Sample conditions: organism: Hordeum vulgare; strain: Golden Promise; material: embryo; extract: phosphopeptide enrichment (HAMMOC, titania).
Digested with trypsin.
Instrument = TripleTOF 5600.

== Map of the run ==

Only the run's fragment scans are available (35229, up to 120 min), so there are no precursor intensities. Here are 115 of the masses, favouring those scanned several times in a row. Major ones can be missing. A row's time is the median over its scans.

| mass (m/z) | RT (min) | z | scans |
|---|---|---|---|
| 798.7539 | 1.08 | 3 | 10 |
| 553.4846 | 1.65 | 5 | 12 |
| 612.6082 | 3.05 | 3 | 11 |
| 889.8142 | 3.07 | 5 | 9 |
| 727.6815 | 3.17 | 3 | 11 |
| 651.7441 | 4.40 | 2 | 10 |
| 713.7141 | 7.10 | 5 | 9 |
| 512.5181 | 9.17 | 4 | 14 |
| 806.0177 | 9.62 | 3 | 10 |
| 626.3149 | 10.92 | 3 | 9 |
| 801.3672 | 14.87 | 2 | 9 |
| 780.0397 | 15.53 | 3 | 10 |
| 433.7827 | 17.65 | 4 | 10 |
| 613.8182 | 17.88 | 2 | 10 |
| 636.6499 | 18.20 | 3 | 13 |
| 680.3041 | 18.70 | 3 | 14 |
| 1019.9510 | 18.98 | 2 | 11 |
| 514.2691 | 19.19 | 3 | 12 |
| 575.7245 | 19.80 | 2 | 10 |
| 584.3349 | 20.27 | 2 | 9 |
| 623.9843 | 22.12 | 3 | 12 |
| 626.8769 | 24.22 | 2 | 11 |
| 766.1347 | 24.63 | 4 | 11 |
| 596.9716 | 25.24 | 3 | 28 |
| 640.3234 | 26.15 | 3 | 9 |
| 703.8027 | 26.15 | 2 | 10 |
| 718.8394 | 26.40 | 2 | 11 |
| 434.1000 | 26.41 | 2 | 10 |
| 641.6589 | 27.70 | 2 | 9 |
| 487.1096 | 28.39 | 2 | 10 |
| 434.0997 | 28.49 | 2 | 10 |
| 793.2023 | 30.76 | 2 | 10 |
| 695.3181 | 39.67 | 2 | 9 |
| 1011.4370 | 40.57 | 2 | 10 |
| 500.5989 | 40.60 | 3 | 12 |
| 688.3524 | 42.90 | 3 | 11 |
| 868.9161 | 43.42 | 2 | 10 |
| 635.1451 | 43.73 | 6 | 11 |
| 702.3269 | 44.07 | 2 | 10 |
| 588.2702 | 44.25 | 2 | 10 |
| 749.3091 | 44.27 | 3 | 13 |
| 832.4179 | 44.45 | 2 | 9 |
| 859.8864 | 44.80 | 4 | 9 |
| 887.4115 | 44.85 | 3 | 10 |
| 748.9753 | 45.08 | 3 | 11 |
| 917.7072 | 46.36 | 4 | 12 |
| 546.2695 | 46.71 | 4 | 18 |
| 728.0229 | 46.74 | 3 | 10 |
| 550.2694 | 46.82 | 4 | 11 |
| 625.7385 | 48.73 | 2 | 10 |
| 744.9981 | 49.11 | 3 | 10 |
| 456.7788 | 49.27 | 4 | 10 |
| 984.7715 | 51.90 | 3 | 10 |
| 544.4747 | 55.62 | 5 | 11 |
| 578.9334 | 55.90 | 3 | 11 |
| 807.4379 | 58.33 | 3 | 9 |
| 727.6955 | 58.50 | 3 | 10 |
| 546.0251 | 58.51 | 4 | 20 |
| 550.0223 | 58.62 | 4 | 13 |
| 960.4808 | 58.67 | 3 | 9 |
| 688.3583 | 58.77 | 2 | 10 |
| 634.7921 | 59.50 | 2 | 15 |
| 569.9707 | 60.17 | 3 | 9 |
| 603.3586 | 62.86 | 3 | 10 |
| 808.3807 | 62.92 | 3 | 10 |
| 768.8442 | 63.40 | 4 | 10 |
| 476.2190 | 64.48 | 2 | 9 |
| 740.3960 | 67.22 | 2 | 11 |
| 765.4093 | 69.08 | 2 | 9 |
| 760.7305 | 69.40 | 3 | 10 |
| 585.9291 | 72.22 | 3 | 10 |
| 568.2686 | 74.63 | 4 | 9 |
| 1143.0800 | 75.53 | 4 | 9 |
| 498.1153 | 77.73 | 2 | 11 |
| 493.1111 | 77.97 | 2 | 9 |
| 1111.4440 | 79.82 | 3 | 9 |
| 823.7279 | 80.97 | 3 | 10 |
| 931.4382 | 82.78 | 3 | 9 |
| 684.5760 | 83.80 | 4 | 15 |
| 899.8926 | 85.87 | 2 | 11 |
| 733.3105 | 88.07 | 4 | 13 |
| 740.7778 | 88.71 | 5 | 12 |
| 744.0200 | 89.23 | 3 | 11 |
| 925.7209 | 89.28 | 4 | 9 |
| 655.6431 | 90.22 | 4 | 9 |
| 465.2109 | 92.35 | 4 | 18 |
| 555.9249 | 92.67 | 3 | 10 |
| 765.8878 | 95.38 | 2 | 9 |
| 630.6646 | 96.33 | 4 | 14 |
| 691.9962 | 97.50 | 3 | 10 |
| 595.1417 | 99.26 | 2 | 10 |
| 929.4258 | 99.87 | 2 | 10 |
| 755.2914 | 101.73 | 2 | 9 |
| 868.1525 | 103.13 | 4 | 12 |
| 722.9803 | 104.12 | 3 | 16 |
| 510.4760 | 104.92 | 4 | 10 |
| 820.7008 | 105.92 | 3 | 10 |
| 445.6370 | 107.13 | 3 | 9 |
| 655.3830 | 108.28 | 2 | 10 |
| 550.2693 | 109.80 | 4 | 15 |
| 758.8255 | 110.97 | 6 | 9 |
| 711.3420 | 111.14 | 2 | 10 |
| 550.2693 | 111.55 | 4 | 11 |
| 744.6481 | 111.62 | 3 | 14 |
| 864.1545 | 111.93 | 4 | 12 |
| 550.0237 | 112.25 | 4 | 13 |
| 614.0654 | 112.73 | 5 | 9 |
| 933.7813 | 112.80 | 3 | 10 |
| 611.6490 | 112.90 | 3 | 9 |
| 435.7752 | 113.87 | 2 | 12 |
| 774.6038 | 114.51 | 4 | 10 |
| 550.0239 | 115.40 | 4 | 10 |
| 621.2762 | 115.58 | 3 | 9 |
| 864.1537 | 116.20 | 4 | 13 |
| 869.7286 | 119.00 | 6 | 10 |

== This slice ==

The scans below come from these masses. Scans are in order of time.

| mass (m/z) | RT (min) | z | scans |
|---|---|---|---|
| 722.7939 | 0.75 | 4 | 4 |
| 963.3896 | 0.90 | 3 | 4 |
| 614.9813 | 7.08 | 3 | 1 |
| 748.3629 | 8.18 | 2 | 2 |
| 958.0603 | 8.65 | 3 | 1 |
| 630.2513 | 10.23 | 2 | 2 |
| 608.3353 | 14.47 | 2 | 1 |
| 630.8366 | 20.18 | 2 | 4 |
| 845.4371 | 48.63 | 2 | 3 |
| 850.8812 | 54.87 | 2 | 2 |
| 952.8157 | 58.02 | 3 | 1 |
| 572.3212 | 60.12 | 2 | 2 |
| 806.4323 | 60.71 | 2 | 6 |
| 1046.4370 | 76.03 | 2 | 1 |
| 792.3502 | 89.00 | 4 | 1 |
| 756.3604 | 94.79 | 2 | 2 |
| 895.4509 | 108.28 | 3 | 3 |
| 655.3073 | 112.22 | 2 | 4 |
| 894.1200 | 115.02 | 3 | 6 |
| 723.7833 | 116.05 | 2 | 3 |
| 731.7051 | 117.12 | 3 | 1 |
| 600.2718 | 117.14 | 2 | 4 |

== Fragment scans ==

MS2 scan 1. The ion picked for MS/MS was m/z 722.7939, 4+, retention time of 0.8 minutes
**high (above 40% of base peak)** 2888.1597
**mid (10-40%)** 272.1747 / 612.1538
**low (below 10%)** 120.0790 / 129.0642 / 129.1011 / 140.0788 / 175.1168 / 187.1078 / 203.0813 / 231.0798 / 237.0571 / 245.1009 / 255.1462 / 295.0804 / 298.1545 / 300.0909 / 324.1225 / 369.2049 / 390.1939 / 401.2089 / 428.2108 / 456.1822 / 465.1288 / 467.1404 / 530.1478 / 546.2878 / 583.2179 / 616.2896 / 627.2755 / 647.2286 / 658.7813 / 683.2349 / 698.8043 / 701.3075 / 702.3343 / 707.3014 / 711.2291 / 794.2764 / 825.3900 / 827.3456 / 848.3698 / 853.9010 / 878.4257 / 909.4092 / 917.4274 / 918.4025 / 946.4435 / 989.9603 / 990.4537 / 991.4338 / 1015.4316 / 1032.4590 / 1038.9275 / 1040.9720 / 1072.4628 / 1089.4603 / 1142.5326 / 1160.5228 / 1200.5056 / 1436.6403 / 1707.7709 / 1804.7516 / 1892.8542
Fragment matches: 175.1168 y1 +R, 272.1747 y2 +P, 401.2089 y3 +E, 701.3075 y6 +GNE, 848.3698 y7 +F, 1804.7516 y15, 1038.9275 y18 2+ +SGQ, 1089.4603 y19 2+ +T, 295.0804 b2 +M(+15.99)M(+15.99), 612.1538 b5 +DSD, 711.2291 b6 +V, 255.1462 y2-NH3, 627.2755 y5-NH3, 917.4274 y8-H3PO4, 1160.5228 y10-H3PO4, 698.8043 y11-H2O 2+, 825.3900 y14-H3PO4 2+, 853.9010 y15-H3PO4 2+, 946.4435 y17-H3PO4 2+, 989.9603 y18-H3PO4 2+, 231.0798 b2-CH4SO, 647.2286 b6-CH4SO, 794.2764 b7-H2O, 683.2349 a6, 120.0790 imm(F), 990.4537 y18-H3PO4 2+ iso1
Rank 1: M(+15.99)M(+15.99)DSDVTSGQGAFDRKDS(+79.97)FGNEEPR 99%

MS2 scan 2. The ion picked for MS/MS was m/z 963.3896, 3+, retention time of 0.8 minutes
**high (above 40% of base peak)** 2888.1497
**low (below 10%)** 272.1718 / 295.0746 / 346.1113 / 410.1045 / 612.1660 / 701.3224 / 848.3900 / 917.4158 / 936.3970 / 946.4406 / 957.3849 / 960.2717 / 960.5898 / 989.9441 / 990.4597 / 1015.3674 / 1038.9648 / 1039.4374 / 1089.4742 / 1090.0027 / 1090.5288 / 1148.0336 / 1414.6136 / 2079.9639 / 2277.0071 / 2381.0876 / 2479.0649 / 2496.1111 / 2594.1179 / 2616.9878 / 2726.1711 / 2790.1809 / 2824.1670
Same neutral mass as scan 1, at another charge and at about the same time. Shared peaks include scan 1's b2, b5, y2, y6 and y19 2+.
Fragment matches: 272.1718 y2 +PR, 701.3224 y6, 848.3900 y7 +F, 1414.6136 y11, 1089.4742 y19 2+, 2277.0071 y20 +V, 2479.0649 y22 +SD, 2594.1179 y23 +D, 295.0746 b2 +M(+15.99)M(+15.99), 410.1045 b3 +D, 612.1660 b5 +SD, 2616.9878 b23, 917.4158 y8-H3PO4, 946.4406 y17-H3PO4 2+, 989.9441 y18-H3PO4 2+, 2079.9639 y19-H3PO4, 1090.0027 y20-H3PO4 2+, 2381.0876 y22-H3PO4, 2496.1111 y23-H3PO4, 957.3849 p-H2O 3+, 2888.1497 p
Rank 1: M(+15.99)M(+15.99)DSDVTSGQGAFDRKDS(+79.97)FGNEEPR 90%

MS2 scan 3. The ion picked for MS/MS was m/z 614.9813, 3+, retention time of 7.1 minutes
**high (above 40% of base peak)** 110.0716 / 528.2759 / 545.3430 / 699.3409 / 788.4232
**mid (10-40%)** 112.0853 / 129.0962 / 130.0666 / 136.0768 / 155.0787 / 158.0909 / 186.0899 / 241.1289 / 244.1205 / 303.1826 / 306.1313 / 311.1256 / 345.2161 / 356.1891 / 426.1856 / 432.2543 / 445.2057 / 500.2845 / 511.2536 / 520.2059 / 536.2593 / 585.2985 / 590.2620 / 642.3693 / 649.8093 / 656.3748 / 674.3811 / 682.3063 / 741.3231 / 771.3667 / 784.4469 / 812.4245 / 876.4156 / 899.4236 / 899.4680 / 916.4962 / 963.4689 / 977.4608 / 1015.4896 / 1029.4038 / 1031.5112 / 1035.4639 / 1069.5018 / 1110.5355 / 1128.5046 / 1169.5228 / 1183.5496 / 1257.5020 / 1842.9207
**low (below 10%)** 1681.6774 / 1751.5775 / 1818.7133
Fragment matches: 432.2543 y4, 545.3430 y5 +L, 674.3811 y6 +E, 788.4232 y7 +N, 1031.5112 y9 +DQ, 528.2759 b4, 585.2985 b5 +G, 699.3409 b6 +N, 812.4245 b7 +L, 158.0909 y1-NH3, 656.3748 y6-H2O, 511.2536 b4-NH3, 682.3063 b6-NH3, 500.2845 a4, 1842.9207 p, 112.0853 imm(R-NH3)
Rank 1: RLEEGNLDQNELSVAR 99%

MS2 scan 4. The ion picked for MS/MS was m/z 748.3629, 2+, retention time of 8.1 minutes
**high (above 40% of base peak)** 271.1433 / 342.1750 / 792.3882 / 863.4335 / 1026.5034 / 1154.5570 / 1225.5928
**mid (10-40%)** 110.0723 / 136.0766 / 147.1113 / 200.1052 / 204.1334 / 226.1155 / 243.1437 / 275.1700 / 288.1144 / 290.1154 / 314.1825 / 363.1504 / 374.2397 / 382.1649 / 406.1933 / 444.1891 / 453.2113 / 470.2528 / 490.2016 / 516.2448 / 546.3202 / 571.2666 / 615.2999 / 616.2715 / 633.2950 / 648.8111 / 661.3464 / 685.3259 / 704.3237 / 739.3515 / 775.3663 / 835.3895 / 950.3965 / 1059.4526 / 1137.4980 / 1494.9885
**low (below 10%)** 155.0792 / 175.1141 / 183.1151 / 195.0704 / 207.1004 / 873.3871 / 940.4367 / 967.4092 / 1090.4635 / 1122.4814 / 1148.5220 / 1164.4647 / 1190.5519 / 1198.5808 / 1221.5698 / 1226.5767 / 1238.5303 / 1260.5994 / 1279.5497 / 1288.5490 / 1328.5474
Fragment matches: 147.1113 y1 +K, 204.1334 y2 +G, 275.1700 y3 +A, 374.2397 y4 +V, 546.3202 y6 +TA, 661.3464 y7 +D, 792.3882 y8 +M, 863.4335 y9 +A, 1026.5034 y10 +Y, 1154.5570 y11 +Q, 1225.5928 y12 +A, 648.8111 y13 2+ +A, 200.1052 b3 +AGA, 271.1433 b4 +A, 342.1750 b5 +A, 633.2950 b7 +QY, 704.3237 b8 +A, 835.3895 b9 +M, 950.3965 b10 +D, 1122.4814 b12 +TA, 1221.5698 b13 +V, 775.3663 y8-NH3, 453.2113 b6-NH3, 615.2999 b7-H2O, 616.2715 b7-NH3, 243.1437 a4, 314.1825 a5, 739.3515 p-H2O 2+, 136.0766 imm(Y)
Rank 1: AGAAAQYAMDTAVAGK 99%

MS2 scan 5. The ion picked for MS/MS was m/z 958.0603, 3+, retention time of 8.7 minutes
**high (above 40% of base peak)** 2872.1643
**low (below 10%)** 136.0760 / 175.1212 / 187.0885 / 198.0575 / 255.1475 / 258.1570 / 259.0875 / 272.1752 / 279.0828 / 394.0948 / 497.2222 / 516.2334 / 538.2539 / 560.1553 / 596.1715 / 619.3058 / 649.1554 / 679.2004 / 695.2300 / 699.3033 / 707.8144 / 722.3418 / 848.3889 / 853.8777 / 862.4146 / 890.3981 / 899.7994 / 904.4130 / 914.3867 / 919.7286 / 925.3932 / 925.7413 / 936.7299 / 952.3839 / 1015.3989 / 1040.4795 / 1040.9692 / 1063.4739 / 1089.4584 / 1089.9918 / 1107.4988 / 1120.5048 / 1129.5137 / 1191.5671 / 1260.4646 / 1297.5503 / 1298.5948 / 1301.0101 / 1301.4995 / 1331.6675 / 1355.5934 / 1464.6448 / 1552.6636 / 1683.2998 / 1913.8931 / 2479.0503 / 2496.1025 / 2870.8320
Fragment matches: 175.1212 y1 +R, 272.1752 y2 +P, 848.3889 y7, 1015.3989 y8 +S(+79.97), 707.8144 y11 2+ +RKD, 1089.4584 y19 2+, 2479.0503 y22 +SDV, 1297.5503 y23 2+ +D, 279.0828 b2 +M(+15.99)M, 596.1715 b5 +DSD, 695.2300 b6 +V, 1301.0101 b23 2+, 255.1475 y2-NH3, 699.3033 y11-NH3 2+, 1040.4795 y19-H3PO4 2+, 1089.9918 y20-H3PO4 2+, 2496.1025 y23-H3PO4, 925.3932 p-H3PO4 3+, 936.7299 p-CH4SO 3+, 952.3839 p-NH3 3+, 2872.1643 p
Rank 1: M(+15.99)MDSDVTSGQGAFDRKDS(+79.97)FGNEEPR 45% or MM(+15.99)DSDVTSGQGAFDRKDS(+79.97)FGNEEPR 45%
These differ only in where the modification sits.

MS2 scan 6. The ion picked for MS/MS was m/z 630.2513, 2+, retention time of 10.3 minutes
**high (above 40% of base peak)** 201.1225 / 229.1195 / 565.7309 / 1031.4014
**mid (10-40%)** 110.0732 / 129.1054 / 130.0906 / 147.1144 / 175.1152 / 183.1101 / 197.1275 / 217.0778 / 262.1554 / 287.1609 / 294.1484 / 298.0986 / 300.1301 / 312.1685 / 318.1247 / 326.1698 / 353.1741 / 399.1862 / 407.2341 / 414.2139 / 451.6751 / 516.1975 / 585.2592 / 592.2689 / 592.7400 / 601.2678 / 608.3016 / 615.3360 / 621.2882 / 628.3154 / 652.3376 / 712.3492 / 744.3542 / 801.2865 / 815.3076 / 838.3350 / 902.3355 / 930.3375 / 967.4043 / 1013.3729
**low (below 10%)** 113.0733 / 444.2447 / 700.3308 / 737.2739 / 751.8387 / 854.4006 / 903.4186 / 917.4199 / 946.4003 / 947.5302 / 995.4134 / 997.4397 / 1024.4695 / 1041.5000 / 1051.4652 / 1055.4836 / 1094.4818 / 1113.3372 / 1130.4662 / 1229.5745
Fragment matches: 147.1144 y1 +K, 294.1484 y2 +M(+15.99), 407.2341 y3 +L, 815.3076 y4 +C(+305.07), 930.3375 y5 +D, 1031.4014 y6 +T, 516.1975 y6 2+, 229.1195 b2 +DL, 1013.3729 y6-H2O, 201.1225 a2
Rank 1: DLTDC(+305.07)LM(+15.99)K 90%

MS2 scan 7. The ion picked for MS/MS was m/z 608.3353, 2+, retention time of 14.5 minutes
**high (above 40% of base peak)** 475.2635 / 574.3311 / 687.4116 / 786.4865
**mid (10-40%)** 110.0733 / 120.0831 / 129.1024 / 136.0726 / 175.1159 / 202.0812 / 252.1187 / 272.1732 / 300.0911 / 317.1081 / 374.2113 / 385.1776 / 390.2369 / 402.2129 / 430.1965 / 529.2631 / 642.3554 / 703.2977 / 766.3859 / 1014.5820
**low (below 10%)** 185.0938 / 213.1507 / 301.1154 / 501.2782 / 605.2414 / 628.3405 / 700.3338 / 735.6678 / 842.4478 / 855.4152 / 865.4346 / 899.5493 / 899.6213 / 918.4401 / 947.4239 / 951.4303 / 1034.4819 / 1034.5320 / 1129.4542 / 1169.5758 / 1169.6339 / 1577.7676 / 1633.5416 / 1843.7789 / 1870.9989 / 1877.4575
Fragment matches: 175.1159 y1 +R, 374.2113 y4 +AGA, 475.2635 y5 +T, 574.3311 y6 +V, 687.4116 y7 +I, 786.4865 y8 +V, 899.5493 y9 +L, 1014.5820 y10 +D, 202.0812 b2 +NS, 317.1081 b3 +D, 430.1965 b4 +L, 529.2631 b5 +V, 642.3554 b6 +I, 842.4478 b8 +VT
Rank 1: NSDLVIVTAGAR 95%

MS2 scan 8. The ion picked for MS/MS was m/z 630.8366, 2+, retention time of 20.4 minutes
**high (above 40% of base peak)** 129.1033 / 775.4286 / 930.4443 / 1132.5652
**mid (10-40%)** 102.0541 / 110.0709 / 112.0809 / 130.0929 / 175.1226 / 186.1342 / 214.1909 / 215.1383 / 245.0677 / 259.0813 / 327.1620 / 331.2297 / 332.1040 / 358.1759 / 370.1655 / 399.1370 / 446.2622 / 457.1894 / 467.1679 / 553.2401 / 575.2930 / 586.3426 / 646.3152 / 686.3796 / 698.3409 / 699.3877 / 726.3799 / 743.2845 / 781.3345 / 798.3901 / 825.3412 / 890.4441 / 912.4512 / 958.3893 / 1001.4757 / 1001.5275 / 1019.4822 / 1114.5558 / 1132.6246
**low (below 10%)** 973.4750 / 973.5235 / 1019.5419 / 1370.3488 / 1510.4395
Fragment matches: 331.2297 y3 +AIK, 446.2622 y4 +D, 575.2930 y5 +E, 775.4286 y7 +SI, 890.4441 y8 +D, 1019.4822 y9 +E, 1132.5652 y10 +I, 686.3796 b6, 930.4443 b8 +ED, 1001.4757 b9 +A, 1114.5558 b10 +I, 129.1033 y1-H2O, 798.3901 b7-NH3, 214.1909 a2, 973.4750 a9, 102.0541 imm(E)
Rank 1: KIEDSIEDAIK 99%

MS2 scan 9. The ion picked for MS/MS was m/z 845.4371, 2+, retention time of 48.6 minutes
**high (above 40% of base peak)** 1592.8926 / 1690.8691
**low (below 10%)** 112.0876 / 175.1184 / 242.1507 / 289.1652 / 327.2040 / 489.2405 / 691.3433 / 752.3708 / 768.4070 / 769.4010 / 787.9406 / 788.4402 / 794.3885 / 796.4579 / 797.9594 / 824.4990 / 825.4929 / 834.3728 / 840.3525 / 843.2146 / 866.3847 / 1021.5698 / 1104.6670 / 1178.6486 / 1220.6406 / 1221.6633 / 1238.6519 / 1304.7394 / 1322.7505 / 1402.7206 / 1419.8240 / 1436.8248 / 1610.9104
Fragment matches: 175.1184 y1 +R, 289.1652 y2 +N, 489.2405 y4 +AE, 866.3847 y7 +PLS(+79.97), 242.1507 b3 +AAV, 824.4990 b8, 768.4070 y7-H3PO4, 796.4579 p-H3PO4 2+, 112.0876 imm(R-NH3)
Rank 1: AAVLAELRPLS(+79.97)AENR 90%

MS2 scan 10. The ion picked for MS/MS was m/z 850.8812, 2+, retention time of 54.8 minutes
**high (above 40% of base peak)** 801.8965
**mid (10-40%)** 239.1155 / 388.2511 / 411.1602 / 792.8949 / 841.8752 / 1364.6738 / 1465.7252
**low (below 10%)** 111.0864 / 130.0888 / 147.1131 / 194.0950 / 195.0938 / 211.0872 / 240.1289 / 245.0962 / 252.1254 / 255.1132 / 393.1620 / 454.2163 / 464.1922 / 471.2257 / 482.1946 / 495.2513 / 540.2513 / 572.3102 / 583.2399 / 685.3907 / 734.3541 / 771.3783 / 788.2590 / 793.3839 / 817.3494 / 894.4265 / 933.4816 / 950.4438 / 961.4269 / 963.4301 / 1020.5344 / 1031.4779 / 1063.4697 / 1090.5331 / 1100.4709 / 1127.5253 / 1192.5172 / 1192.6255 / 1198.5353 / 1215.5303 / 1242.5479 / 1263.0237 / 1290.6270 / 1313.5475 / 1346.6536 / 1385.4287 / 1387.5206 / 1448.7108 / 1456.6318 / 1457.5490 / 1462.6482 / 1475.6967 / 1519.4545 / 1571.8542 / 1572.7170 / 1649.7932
Fragment matches: 147.1131 y1 +K, 388.2511 y4 +LGA, 1462.6482 y14, 239.1155 b2 +HT, 411.1602 b4 +GD, 482.1946 b5 +A, 583.2399 b6 +T, 817.3494 b8 +SF, 1031.4779 b10 +TI, 130.0888 y1-NH3, 572.3102 y6-H3PO4, 685.3907 y7-H3PO4, 1020.5344 y10-H3PO4, 1192.6255 y12-H3PO4, 1364.6738 y14-H3PO4, 1465.7252 y15-H3PO4, 464.1922 b5-H2O, 1215.5303 b12-H3PO4, 801.8965 p-H3PO4 2+, 841.8752 p-H2O 2+
Rank 1: HTGDATSFTIS(+79.97)DLGAK 95%

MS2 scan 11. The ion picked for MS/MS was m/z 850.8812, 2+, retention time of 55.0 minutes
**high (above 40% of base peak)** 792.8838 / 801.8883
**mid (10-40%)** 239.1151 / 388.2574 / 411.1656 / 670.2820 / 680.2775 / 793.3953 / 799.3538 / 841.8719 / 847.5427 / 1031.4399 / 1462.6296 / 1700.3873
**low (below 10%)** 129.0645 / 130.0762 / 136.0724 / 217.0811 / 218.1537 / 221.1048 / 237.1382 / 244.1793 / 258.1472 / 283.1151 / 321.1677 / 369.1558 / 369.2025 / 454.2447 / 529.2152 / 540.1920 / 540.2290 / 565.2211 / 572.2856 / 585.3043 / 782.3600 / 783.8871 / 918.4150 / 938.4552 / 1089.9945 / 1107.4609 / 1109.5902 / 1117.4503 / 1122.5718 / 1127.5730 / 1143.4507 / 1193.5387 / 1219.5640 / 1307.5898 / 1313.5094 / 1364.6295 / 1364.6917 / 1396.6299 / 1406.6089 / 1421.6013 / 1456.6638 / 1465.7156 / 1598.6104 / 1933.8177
The same precursor as scan 10 and at about the same time. A modification may sit on another residue here, which would move the fragments between the two sites. The peaks in common include that scan's b2, b4 and y4.
Fragment matches: 218.1537 y2 +AK, 388.2574 y4 +LG, 1219.5640 y11, 782.3600 y15 2+, 239.1151 b2 +HT, 411.1656 b4 +GD, 670.2820 b7 +ATS, 1313.5094 b12, 258.1472 y3-NH3, 1364.6917 y14-H3PO4, 1465.7156 y15-H3PO4, 221.1048 b2-H2O, 1456.6638 b15-H3PO4, 801.8883 p-H3PO4 2+, 841.8719 p-H2O 2+
Rank 1: HTGDATSFT(+79.97)ISDLGAK 55% or HTGDATSFTIS(+79.97)DLGAK 35%
These differ only in where the modification sits.

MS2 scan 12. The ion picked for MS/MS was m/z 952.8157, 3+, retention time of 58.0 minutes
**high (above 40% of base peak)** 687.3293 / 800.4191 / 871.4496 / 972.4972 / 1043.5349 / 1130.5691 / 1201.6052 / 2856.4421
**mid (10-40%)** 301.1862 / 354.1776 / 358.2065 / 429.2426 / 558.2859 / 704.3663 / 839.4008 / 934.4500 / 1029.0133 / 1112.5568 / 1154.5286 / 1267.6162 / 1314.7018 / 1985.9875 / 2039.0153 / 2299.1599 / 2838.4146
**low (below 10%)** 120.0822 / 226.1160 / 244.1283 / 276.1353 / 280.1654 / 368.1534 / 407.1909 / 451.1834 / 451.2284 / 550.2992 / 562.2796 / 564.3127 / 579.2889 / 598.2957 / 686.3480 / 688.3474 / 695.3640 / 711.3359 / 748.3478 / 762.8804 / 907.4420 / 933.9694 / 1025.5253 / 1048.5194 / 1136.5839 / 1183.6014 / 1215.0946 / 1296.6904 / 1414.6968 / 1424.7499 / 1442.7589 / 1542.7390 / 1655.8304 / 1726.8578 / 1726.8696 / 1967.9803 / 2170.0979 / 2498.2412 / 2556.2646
Fragment matches: 301.1862 y3 +GPK, 358.2065 y4 +G, 429.2426 y5 +A, 558.2859 y6 +E, 687.3293 y7 +E, 800.4191 y8 +I, 871.4496 y9 +A, 972.4972 y10 +T, 1043.5349 y11 +A, 1130.5691 y12 +S, 1201.6052 y13 +A, 1314.7018 y14 +L, 1442.7589 y15 +Q, 244.1283 b2 +DK, 407.1909 b3 +Y, 704.3663 b6 +PSI, 1154.5286 b10, 1267.6162 b11 +L, 1414.6968 b12 +F, 1542.7390 b13 +Q, 1655.8304 b14 +L, 1726.8696 b15 +A, 907.4420 b16 2+ +S, 1985.9875 b18 +AT, 1029.0133 b19 2+ +A, 2170.0979 b20 +I, 2299.1599 b21 +E, 2556.2646 b24 +EAG, 1025.5253 y11-H2O, 1112.5568 y12-H2O, 1183.6014 y13-H2O, 1296.6904 y14-H2O, 1424.7499 y15-H2O, 226.1160 b2-H2O, 686.3480 b6-H2O, 762.8804 b13-H2O 2+, 933.9694 b17-H2O 2+, 934.4500 b17-NH3 2+, 1967.9803 b18-H2O, 2039.0153 b19-H2O, 2856.4421 p, 276.1353 internal FQ, 451.1834 internal TYAD, 120.0822 imm(F)
Rank 1: DKYPSITYADLFQLASATAIEEAGGPK 99%

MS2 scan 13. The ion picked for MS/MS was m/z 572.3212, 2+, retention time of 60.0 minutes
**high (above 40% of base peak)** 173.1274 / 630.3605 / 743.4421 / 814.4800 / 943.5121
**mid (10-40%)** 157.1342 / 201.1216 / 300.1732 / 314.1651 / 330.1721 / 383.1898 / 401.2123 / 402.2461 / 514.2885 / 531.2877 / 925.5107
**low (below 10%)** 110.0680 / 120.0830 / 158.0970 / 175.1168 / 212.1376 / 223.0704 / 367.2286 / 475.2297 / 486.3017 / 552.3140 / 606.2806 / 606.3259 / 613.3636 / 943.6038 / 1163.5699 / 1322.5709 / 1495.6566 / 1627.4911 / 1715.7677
Fragment matches: 175.1168 y1 +R, 402.2461 y3 +QV, 531.2877 y4 +E, 630.3605 y5 +V, 743.4421 y6 +I, 814.4800 y7 +A, 943.5121 y8 +E, 201.1216 b2 +SL, 330.1721 b3 +E, 514.2885 b5 +AI, 613.3636 b6 +V, 925.5107 y8-H2O, 383.1898 b4-H2O, 173.1274 a2
Rank 1: SLEAIVEQVR 99%

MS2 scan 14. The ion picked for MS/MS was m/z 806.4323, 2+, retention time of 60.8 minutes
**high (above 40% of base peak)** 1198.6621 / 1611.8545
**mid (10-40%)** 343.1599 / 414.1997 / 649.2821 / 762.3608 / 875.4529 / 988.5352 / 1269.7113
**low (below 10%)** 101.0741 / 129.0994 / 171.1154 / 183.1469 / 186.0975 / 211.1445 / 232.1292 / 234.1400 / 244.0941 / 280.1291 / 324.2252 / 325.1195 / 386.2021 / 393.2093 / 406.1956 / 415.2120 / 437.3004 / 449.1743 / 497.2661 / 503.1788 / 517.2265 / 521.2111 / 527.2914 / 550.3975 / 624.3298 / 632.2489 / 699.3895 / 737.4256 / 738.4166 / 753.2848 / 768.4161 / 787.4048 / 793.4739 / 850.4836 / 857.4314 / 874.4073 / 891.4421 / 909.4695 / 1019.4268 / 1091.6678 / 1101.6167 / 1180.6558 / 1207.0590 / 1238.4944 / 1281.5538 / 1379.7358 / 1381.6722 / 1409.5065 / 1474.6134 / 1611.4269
Fragment matches: 406.1956 y4, 649.2821 y6 +QD, 762.3608 y7 +I, 875.4529 y8 +L, 988.5352 y9 +I, 1101.6167 y10 +L, 1198.6621 y11 +P, 1269.7113 y12 +A, 699.3895 y13 2+ +Q, 343.1599 b3 +VDQ, 414.1997 b4 +A, 624.3298 b6 +PL, 737.4256 b7 +I, 632.2489 y6-NH3, 857.4314 y8-H2O, 1180.6558 y11-H2O, 1379.7358 y13-H2O, 386.2021 a4, 1611.8545 p, 211.1445 internal PL, 244.0941 internal DQ, 550.3975 internal PLILI
Rank 1: VDQAPLILIQDGDSK 99%

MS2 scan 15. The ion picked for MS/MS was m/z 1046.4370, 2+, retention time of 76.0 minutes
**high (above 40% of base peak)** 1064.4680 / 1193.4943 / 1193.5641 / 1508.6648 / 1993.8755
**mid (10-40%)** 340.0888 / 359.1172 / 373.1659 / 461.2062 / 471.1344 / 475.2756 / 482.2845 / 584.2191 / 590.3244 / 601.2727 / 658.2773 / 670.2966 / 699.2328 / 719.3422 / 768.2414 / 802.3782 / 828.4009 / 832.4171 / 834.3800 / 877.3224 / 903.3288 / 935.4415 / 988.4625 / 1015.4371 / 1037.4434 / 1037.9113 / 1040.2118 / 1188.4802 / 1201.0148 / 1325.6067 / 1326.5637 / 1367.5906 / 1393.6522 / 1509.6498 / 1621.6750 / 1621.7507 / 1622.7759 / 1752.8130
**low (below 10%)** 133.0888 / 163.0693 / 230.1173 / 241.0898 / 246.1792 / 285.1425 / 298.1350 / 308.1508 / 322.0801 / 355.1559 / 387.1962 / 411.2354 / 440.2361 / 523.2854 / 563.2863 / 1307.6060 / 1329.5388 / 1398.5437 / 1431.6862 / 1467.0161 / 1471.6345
Fragment matches: 246.1792 y2 +VK, 590.3244 y6, 834.3800 y8 +DE, 935.4415 y9 +T, 1064.4680 y10 +E, 1193.4943 y11 +E, 1393.6522 y13 +SI, 1508.6648 y14 +D, 1621.7507 y15 +L, 1752.8130 y16 +M, 340.0888 b3 +S(+79.97)AT, 471.1344 b4 +M, 584.2191 b5 +L, 699.2328 b6 +D, 802.3782 y15-H2O 2+, 322.0801 b3-H2O, 601.2727 b6-H3PO4, 1037.4434 p-H2O 2+, 1037.9113 p-NH3 2+, 461.2062 internal TMLD
Rank 1: S(+79.97)ATMLDSIEETDEDTGAVK 98%

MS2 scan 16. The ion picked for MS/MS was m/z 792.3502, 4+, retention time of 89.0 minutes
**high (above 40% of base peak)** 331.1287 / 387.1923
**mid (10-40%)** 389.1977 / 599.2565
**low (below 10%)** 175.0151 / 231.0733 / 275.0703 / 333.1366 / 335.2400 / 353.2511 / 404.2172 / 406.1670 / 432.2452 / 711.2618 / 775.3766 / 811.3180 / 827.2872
Fragment matches: no assignments
Rank 1: no reliable match

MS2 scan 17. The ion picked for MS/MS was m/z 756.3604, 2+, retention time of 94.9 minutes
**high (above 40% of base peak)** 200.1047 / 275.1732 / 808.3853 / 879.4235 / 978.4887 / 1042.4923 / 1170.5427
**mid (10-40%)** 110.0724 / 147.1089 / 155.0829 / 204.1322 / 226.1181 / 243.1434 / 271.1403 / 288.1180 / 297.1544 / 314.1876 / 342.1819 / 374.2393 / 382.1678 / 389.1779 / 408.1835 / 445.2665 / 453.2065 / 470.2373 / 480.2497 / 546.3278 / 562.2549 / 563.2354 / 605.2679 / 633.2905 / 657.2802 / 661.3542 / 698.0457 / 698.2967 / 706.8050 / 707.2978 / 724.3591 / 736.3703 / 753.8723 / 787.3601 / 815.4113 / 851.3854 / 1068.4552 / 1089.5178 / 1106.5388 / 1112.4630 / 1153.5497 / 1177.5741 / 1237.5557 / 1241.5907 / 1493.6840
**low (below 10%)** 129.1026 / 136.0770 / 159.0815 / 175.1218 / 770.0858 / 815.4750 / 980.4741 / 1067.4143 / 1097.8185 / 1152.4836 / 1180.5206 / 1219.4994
Against scan 4, this peptide measures about 16.00 Da heavier. Shared peaks include that scan's b4, b5, b7, y2, y3, y4, y6 and y7. Shifted by that mass: that scan's b9 to 851.3854, b13 to 1237.5557, y8 to 808.3853, y9 to 879.4235, y10 to 1042.4923.
Fragment matches: 204.1322 y2 +GK, 275.1732 y3 +A, 374.2393 y4 +V, 546.3278 y6 +TA, 661.3542 y7 +D, 808.3853 y8 +M(+15.99), 879.4235 y9 +A, 1042.4923 y10 +Y, 1170.5427 y11 +Q, 1241.5907 y12 +A, 200.1047 b3 +AGA, 271.1403 b4 +A, 342.1819 b5 +A, 470.2373 b6 +Q, 633.2905 b7 +Y, 851.3854 b9 +AM(+15.99), 1237.5557 b13, 129.1026 y1-H2O, 978.4887 y10-CH4SO, 453.2065 b6-NH3, 288.1180 internal DTA, 136.0770 imm(Y)
Rank 1: AGAAAQYAM(+15.99)DTAVAGK 99%

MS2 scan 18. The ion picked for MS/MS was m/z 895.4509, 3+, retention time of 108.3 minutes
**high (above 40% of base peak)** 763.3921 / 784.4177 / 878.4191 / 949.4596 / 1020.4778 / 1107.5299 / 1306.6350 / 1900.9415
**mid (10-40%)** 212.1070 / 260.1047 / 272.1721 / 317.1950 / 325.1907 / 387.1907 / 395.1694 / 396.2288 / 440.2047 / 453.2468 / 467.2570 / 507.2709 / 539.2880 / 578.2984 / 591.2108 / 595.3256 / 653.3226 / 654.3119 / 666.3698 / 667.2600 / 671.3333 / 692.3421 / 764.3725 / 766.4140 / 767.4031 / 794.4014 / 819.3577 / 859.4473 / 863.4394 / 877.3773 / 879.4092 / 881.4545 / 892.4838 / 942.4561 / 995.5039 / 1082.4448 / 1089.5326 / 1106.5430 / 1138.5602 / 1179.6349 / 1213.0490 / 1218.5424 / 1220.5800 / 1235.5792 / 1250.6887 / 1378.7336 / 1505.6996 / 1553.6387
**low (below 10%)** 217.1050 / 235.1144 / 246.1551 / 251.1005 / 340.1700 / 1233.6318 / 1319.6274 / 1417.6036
Fragment matches: 246.1551 y2 +AR, 317.1950 y3 +A, 507.2709 y4 +W(+3.99), 578.2984 y5 +A, 692.3421 y6 +N, 763.3921 y7 +A, 878.4191 y8 +D, 949.4596 y9 +A, 1020.4778 y10 +A, 1107.5299 y11 +S, 1235.5792 y12 +Q, 1306.6350 y13 +A, 1505.6996 y15 +AQ, 1900.9415 y20, 671.3333 b7, 784.4177 b8 +I, 995.5039 b11 +PGG, 1179.6349 b13 +LA, 1250.6887 b14 +A, 1378.7336 b15 +Q, 1218.5424 y12-NH3, 942.4561 y20-NH3 2+, 212.1070 b3-H2O, 325.1907 b4-H2O, 539.2880 b6-H2O, 653.3226 b7-H2O, 654.3119 b7-NH3, 766.4140 b8-H2O, 767.4031 b8-NH3, 1233.6318 b14-NH3, 387.1907 internal TGLD
Rank 1: ATGLDVNIPGGLAAQAQSAADANAW(+3.99)AAR 90%

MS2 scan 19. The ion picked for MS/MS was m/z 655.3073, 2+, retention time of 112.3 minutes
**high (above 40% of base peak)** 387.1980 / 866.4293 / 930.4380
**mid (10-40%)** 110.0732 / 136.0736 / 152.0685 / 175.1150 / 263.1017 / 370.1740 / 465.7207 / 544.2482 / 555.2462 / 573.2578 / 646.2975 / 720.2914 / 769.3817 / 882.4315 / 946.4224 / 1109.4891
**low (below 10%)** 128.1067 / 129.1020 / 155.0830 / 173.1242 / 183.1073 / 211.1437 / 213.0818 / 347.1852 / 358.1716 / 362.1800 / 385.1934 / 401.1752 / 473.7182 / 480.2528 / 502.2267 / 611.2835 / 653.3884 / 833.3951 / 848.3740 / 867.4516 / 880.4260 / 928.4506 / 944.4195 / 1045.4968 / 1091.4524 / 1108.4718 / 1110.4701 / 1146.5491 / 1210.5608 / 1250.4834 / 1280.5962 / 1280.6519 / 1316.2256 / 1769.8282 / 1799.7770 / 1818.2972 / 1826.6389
Fragment matches: 387.1980 y3 +PDR, 502.2267 y4 +D, 573.2578 y5 +A, 720.2914 y6 +M(+15.99), 833.3951 y7 +I, 946.4224 y8 +P(+15.99), 473.7182 y8 2+, 1109.4891 y9 +Y, 555.2462 y9 2+, 1210.5608 y10 +T, 370.1740 y3-NH3, 769.3817 y7-CH4SO, 882.4315 y8-CH4SO, 1045.4968 y9-CH4SO, 646.2975 p-H2O 2+, 136.0736 imm(Y)
Rank 1: VTYP(+15.99)IM(+15.99)ADPDR 60%

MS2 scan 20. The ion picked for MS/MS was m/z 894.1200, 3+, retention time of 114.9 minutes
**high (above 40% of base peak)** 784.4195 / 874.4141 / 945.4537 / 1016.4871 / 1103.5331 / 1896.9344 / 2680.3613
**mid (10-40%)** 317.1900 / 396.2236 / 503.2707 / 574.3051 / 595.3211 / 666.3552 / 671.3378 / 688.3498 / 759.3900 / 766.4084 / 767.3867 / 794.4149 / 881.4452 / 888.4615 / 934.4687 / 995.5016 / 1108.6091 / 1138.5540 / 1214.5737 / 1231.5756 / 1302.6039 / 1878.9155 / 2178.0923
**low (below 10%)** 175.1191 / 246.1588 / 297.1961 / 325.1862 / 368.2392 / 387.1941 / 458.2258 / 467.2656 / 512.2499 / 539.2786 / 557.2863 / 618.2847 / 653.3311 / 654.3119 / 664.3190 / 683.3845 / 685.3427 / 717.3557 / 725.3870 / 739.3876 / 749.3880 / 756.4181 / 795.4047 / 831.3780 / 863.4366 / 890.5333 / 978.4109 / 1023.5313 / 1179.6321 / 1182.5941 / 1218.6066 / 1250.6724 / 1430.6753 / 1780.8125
Relative to scan 18, this peptide measures about 3.99 Da lighter. Recurring here: scan 18's b7, b8, b11, b13, b14, y2 and y3. Moved by the same mass: scan 18's y4 to 503.2707, y5 to 574.3051, y6 to 688.3498, y7 to 759.3900, y8 to 874.4141.
Fragment matches: 175.1191 y1 +R, 246.1588 y2 +A, 317.1900 y3 +A, 503.2707 y4 +W, 574.3051 y5 +A, 688.3498 y6 +N, 759.3900 y7 +A, 874.4141 y8 +D, 945.4537 y9 +A, 1016.4871 y10 +A, 1103.5331 y11 +S, 1231.5756 y12 +Q, 1302.6039 y13 +A, 1430.6753 y14 +Q, 1896.9344 y20, 458.2258 b5, 557.2863 b6 +V, 671.3378 b7 +N, 784.4195 b8 +I, 995.5016 b11 +PGG, 1108.6091 b12 +L, 1179.6321 b13 +A, 1250.6724 b14 +A, 2178.0923 b24, 1214.5737 y12-NH3, 1878.9155 y20-H2O, 325.1862 b4-H2O, 539.2786 b6-H2O, 653.3311 b7-H2O, 654.3119 b7-NH3, 766.4084 b8-H2O, 767.3867 b8-NH3, 888.4615 p-NH3 3+, 396.2236 internal PGGLA
Rank 1: ATGLDVNIPGGLAAQAQSAADANAWAAR 99%

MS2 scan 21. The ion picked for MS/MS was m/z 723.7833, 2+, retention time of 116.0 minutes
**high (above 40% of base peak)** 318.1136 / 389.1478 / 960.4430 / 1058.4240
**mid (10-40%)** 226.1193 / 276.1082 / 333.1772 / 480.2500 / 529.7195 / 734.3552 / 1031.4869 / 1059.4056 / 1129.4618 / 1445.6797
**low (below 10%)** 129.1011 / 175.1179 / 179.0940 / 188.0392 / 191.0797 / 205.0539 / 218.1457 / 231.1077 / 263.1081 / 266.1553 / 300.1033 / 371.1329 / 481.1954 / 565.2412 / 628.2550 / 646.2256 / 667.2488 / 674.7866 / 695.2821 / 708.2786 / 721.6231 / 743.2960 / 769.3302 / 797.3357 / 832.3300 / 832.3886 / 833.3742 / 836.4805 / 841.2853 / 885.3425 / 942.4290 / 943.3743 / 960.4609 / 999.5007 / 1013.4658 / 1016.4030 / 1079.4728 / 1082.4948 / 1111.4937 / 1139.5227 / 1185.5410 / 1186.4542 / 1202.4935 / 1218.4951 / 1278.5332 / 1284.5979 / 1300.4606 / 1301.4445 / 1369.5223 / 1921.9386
Fragment matches: 218.1457 y2 +AK, 333.1772 y3 +D, 480.2500 y4 +F, 832.3300 y7 +GS(+79.97)Q, 481.1954 y8 2+ +E, 1058.4240 y9 +P, 529.7195 y9 2+, 1129.4618 y10 +A, 565.2412 y10 2+, 667.2488 y12 2+ +GM(+15.99), 318.1136 b3 +(+42.01)-AGM(+15.99), 389.1478 b4 +A, 1300.4606 b12, 734.3552 y7-H3PO4, 943.3743 y8-H2O, 960.4430 y9-H3PO4, 1031.4869 y10-H3PO4, 300.1033 b3-H2O, 371.1329 b4-H2O, 1016.4030 b10-H3PO4, 1202.4935 b12-H3PO4, 674.7866 p-H3PO4 2+
Rank 1: (+42.01)-AGM(+15.99)APEGS(+79.97)QFDAK 99%

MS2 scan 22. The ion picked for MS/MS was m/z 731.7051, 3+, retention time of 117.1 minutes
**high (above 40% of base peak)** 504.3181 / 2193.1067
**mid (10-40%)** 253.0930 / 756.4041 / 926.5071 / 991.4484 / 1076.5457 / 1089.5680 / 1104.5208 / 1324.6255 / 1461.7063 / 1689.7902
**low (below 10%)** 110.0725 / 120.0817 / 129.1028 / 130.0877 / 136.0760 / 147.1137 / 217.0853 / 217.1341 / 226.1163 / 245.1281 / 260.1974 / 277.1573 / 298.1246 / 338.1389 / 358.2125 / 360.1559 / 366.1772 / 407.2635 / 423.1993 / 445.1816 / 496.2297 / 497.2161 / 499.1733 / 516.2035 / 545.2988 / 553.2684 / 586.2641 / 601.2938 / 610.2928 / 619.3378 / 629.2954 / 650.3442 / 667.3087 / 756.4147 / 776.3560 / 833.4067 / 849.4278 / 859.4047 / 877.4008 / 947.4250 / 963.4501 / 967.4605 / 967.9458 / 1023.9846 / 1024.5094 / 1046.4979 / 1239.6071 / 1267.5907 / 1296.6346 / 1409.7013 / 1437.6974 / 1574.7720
Fragment matches: 147.1137 y1 +K, 260.1974 y2 +L, 407.2635 y3 +F, 504.3181 y4 +P, 619.3378 y5 +D, 756.4041 y6 +H, 926.5071 y8 +GL, 1089.5680 y9 +Y, 545.2988 y9 2+, 516.2035 b4, 629.2954 b5 +I, 776.3560 b6 +F, 877.4008 b7 +T, 991.4484 b8 +N, 496.2297 b8 2+, 1104.5208 b9 +L, 1267.5907 b10 +Y, 1324.6255 b11 +G, 1437.6974 b12 +L, 1574.7720 b13 +H, 1689.7902 b14 +D, 967.4605 b16 2+ +PF, 1023.9846 b17 2+ +L, 129.1028 y1-H2O, 130.0877 y1-NH3, 650.3442 y11-NH3 2+, 499.1733 b4-NH3, 859.4047 b7-H2O, 217.0853 a2, 601.2938 a5, 963.4501 a8, 1239.6071 a10, 1409.7013 a12, 2193.1067 p, 217.1341 internal PF-CO, 245.1281 internal PF, 253.0930 internal HD, 277.1573 internal LY, 358.2125 internal PFL, 360.1559 internal DPF, 366.1772 internal LHD, 423.1993 internal GLHD, 497.2161 internal HDPF, 110.0725 imm(H), 120.0817 imm(F), 136.0760 imm(Y)
Rank 1: DEDRIFTNLYGLHDPFLK 99%

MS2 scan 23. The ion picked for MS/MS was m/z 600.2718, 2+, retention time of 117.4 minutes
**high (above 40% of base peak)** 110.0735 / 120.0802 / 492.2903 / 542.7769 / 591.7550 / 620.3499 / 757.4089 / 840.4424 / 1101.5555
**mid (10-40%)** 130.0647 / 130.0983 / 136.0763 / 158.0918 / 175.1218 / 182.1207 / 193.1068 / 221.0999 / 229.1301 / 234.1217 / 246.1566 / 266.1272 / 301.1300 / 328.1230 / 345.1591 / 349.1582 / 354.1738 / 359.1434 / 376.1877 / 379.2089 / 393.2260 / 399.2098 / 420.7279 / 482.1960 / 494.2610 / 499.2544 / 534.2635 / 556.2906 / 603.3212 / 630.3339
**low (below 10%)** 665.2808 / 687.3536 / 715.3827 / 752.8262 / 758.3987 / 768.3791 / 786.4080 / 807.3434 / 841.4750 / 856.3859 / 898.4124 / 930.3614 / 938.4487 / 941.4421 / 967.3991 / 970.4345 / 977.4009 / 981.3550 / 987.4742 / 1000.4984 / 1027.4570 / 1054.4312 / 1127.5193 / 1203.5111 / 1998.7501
Fragment matches: 175.1218 y1 +R, 246.1566 y2 +A, 393.2260 y3 +F, 492.2903 y4 +V, 620.3499 y5 +Q, 757.4089 y6 +H, 379.2089 y6 2+, 158.0918 y1-NH3, 229.1301 y2-NH3, 603.3212 y5-NH3, 840.4424 y7-H3PO4, 420.7279 y7-H3PO4 2+, 494.2610 y8-H3PO4 2+, 345.1591 b3-H3PO4, 234.1217 a2, 591.7550 p-NH3 2+, 266.1272 internal HQ, 110.0735 imm(H), 120.0802 imm(F)
Rank 1: NFT(+79.97)HQVFAR 99%

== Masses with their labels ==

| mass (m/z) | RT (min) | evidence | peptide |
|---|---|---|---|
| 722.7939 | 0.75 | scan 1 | M(+15.99)M(+15.99)DSDVTSGQGAFDRKDS(+79.97)FGNEEPR |
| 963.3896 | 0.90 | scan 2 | M(+15.99)M(+15.99)DSDVTSGQGAFDRKDS(+79.97)FGNEEPR |
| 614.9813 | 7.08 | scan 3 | RLEEGNLDQNELSVAR |
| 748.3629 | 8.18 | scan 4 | AGAAAQYAMDTAVAGK |
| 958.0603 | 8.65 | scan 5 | M(+15.99)MDSDVTSGQGAFDRKDS(+79.97)FGNEEPR (site uncertain) |
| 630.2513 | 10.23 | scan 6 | DLTDC(+305.07)LM(+15.99)K |
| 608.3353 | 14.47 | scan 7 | NSDLVIVTAGAR |
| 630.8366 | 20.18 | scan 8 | KIEDSIEDAIK |
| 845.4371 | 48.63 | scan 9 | AAVLAELRPLS(+79.97)AENR |
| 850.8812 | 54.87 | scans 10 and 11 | HTGDATSFTIS(+79.97)DLGAK |
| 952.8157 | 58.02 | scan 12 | DKYPSITYADLFQLASATAIEEAGGPK |
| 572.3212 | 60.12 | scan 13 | SLEAIVEQVR |
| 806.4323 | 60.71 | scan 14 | VDQAPLILIQDGDSK |
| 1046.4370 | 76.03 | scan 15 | S(+79.97)ATMLDSIEETDEDTGAVK |
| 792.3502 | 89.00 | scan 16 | unknown |
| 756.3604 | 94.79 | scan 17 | AGAAAQYAM(+15.99)DTAVAGK |
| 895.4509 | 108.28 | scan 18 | ATGLDVNIPGGLAAQAQSAADANAW(+3.99)AAR |
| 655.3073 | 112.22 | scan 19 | VTYP(+15.99)IM(+15.99)ADPDR (uncertain) |
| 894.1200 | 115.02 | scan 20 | ATGLDVNIPGGLAAQAQSAADANAWAAR |
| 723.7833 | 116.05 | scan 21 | (+42.01)-AGM(+15.99)APEGS(+79.97)QFDAK |
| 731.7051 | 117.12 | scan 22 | DEDRIFTNLYGLHDPFLK |
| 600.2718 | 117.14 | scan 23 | NFT(+79.97)HQVFAR |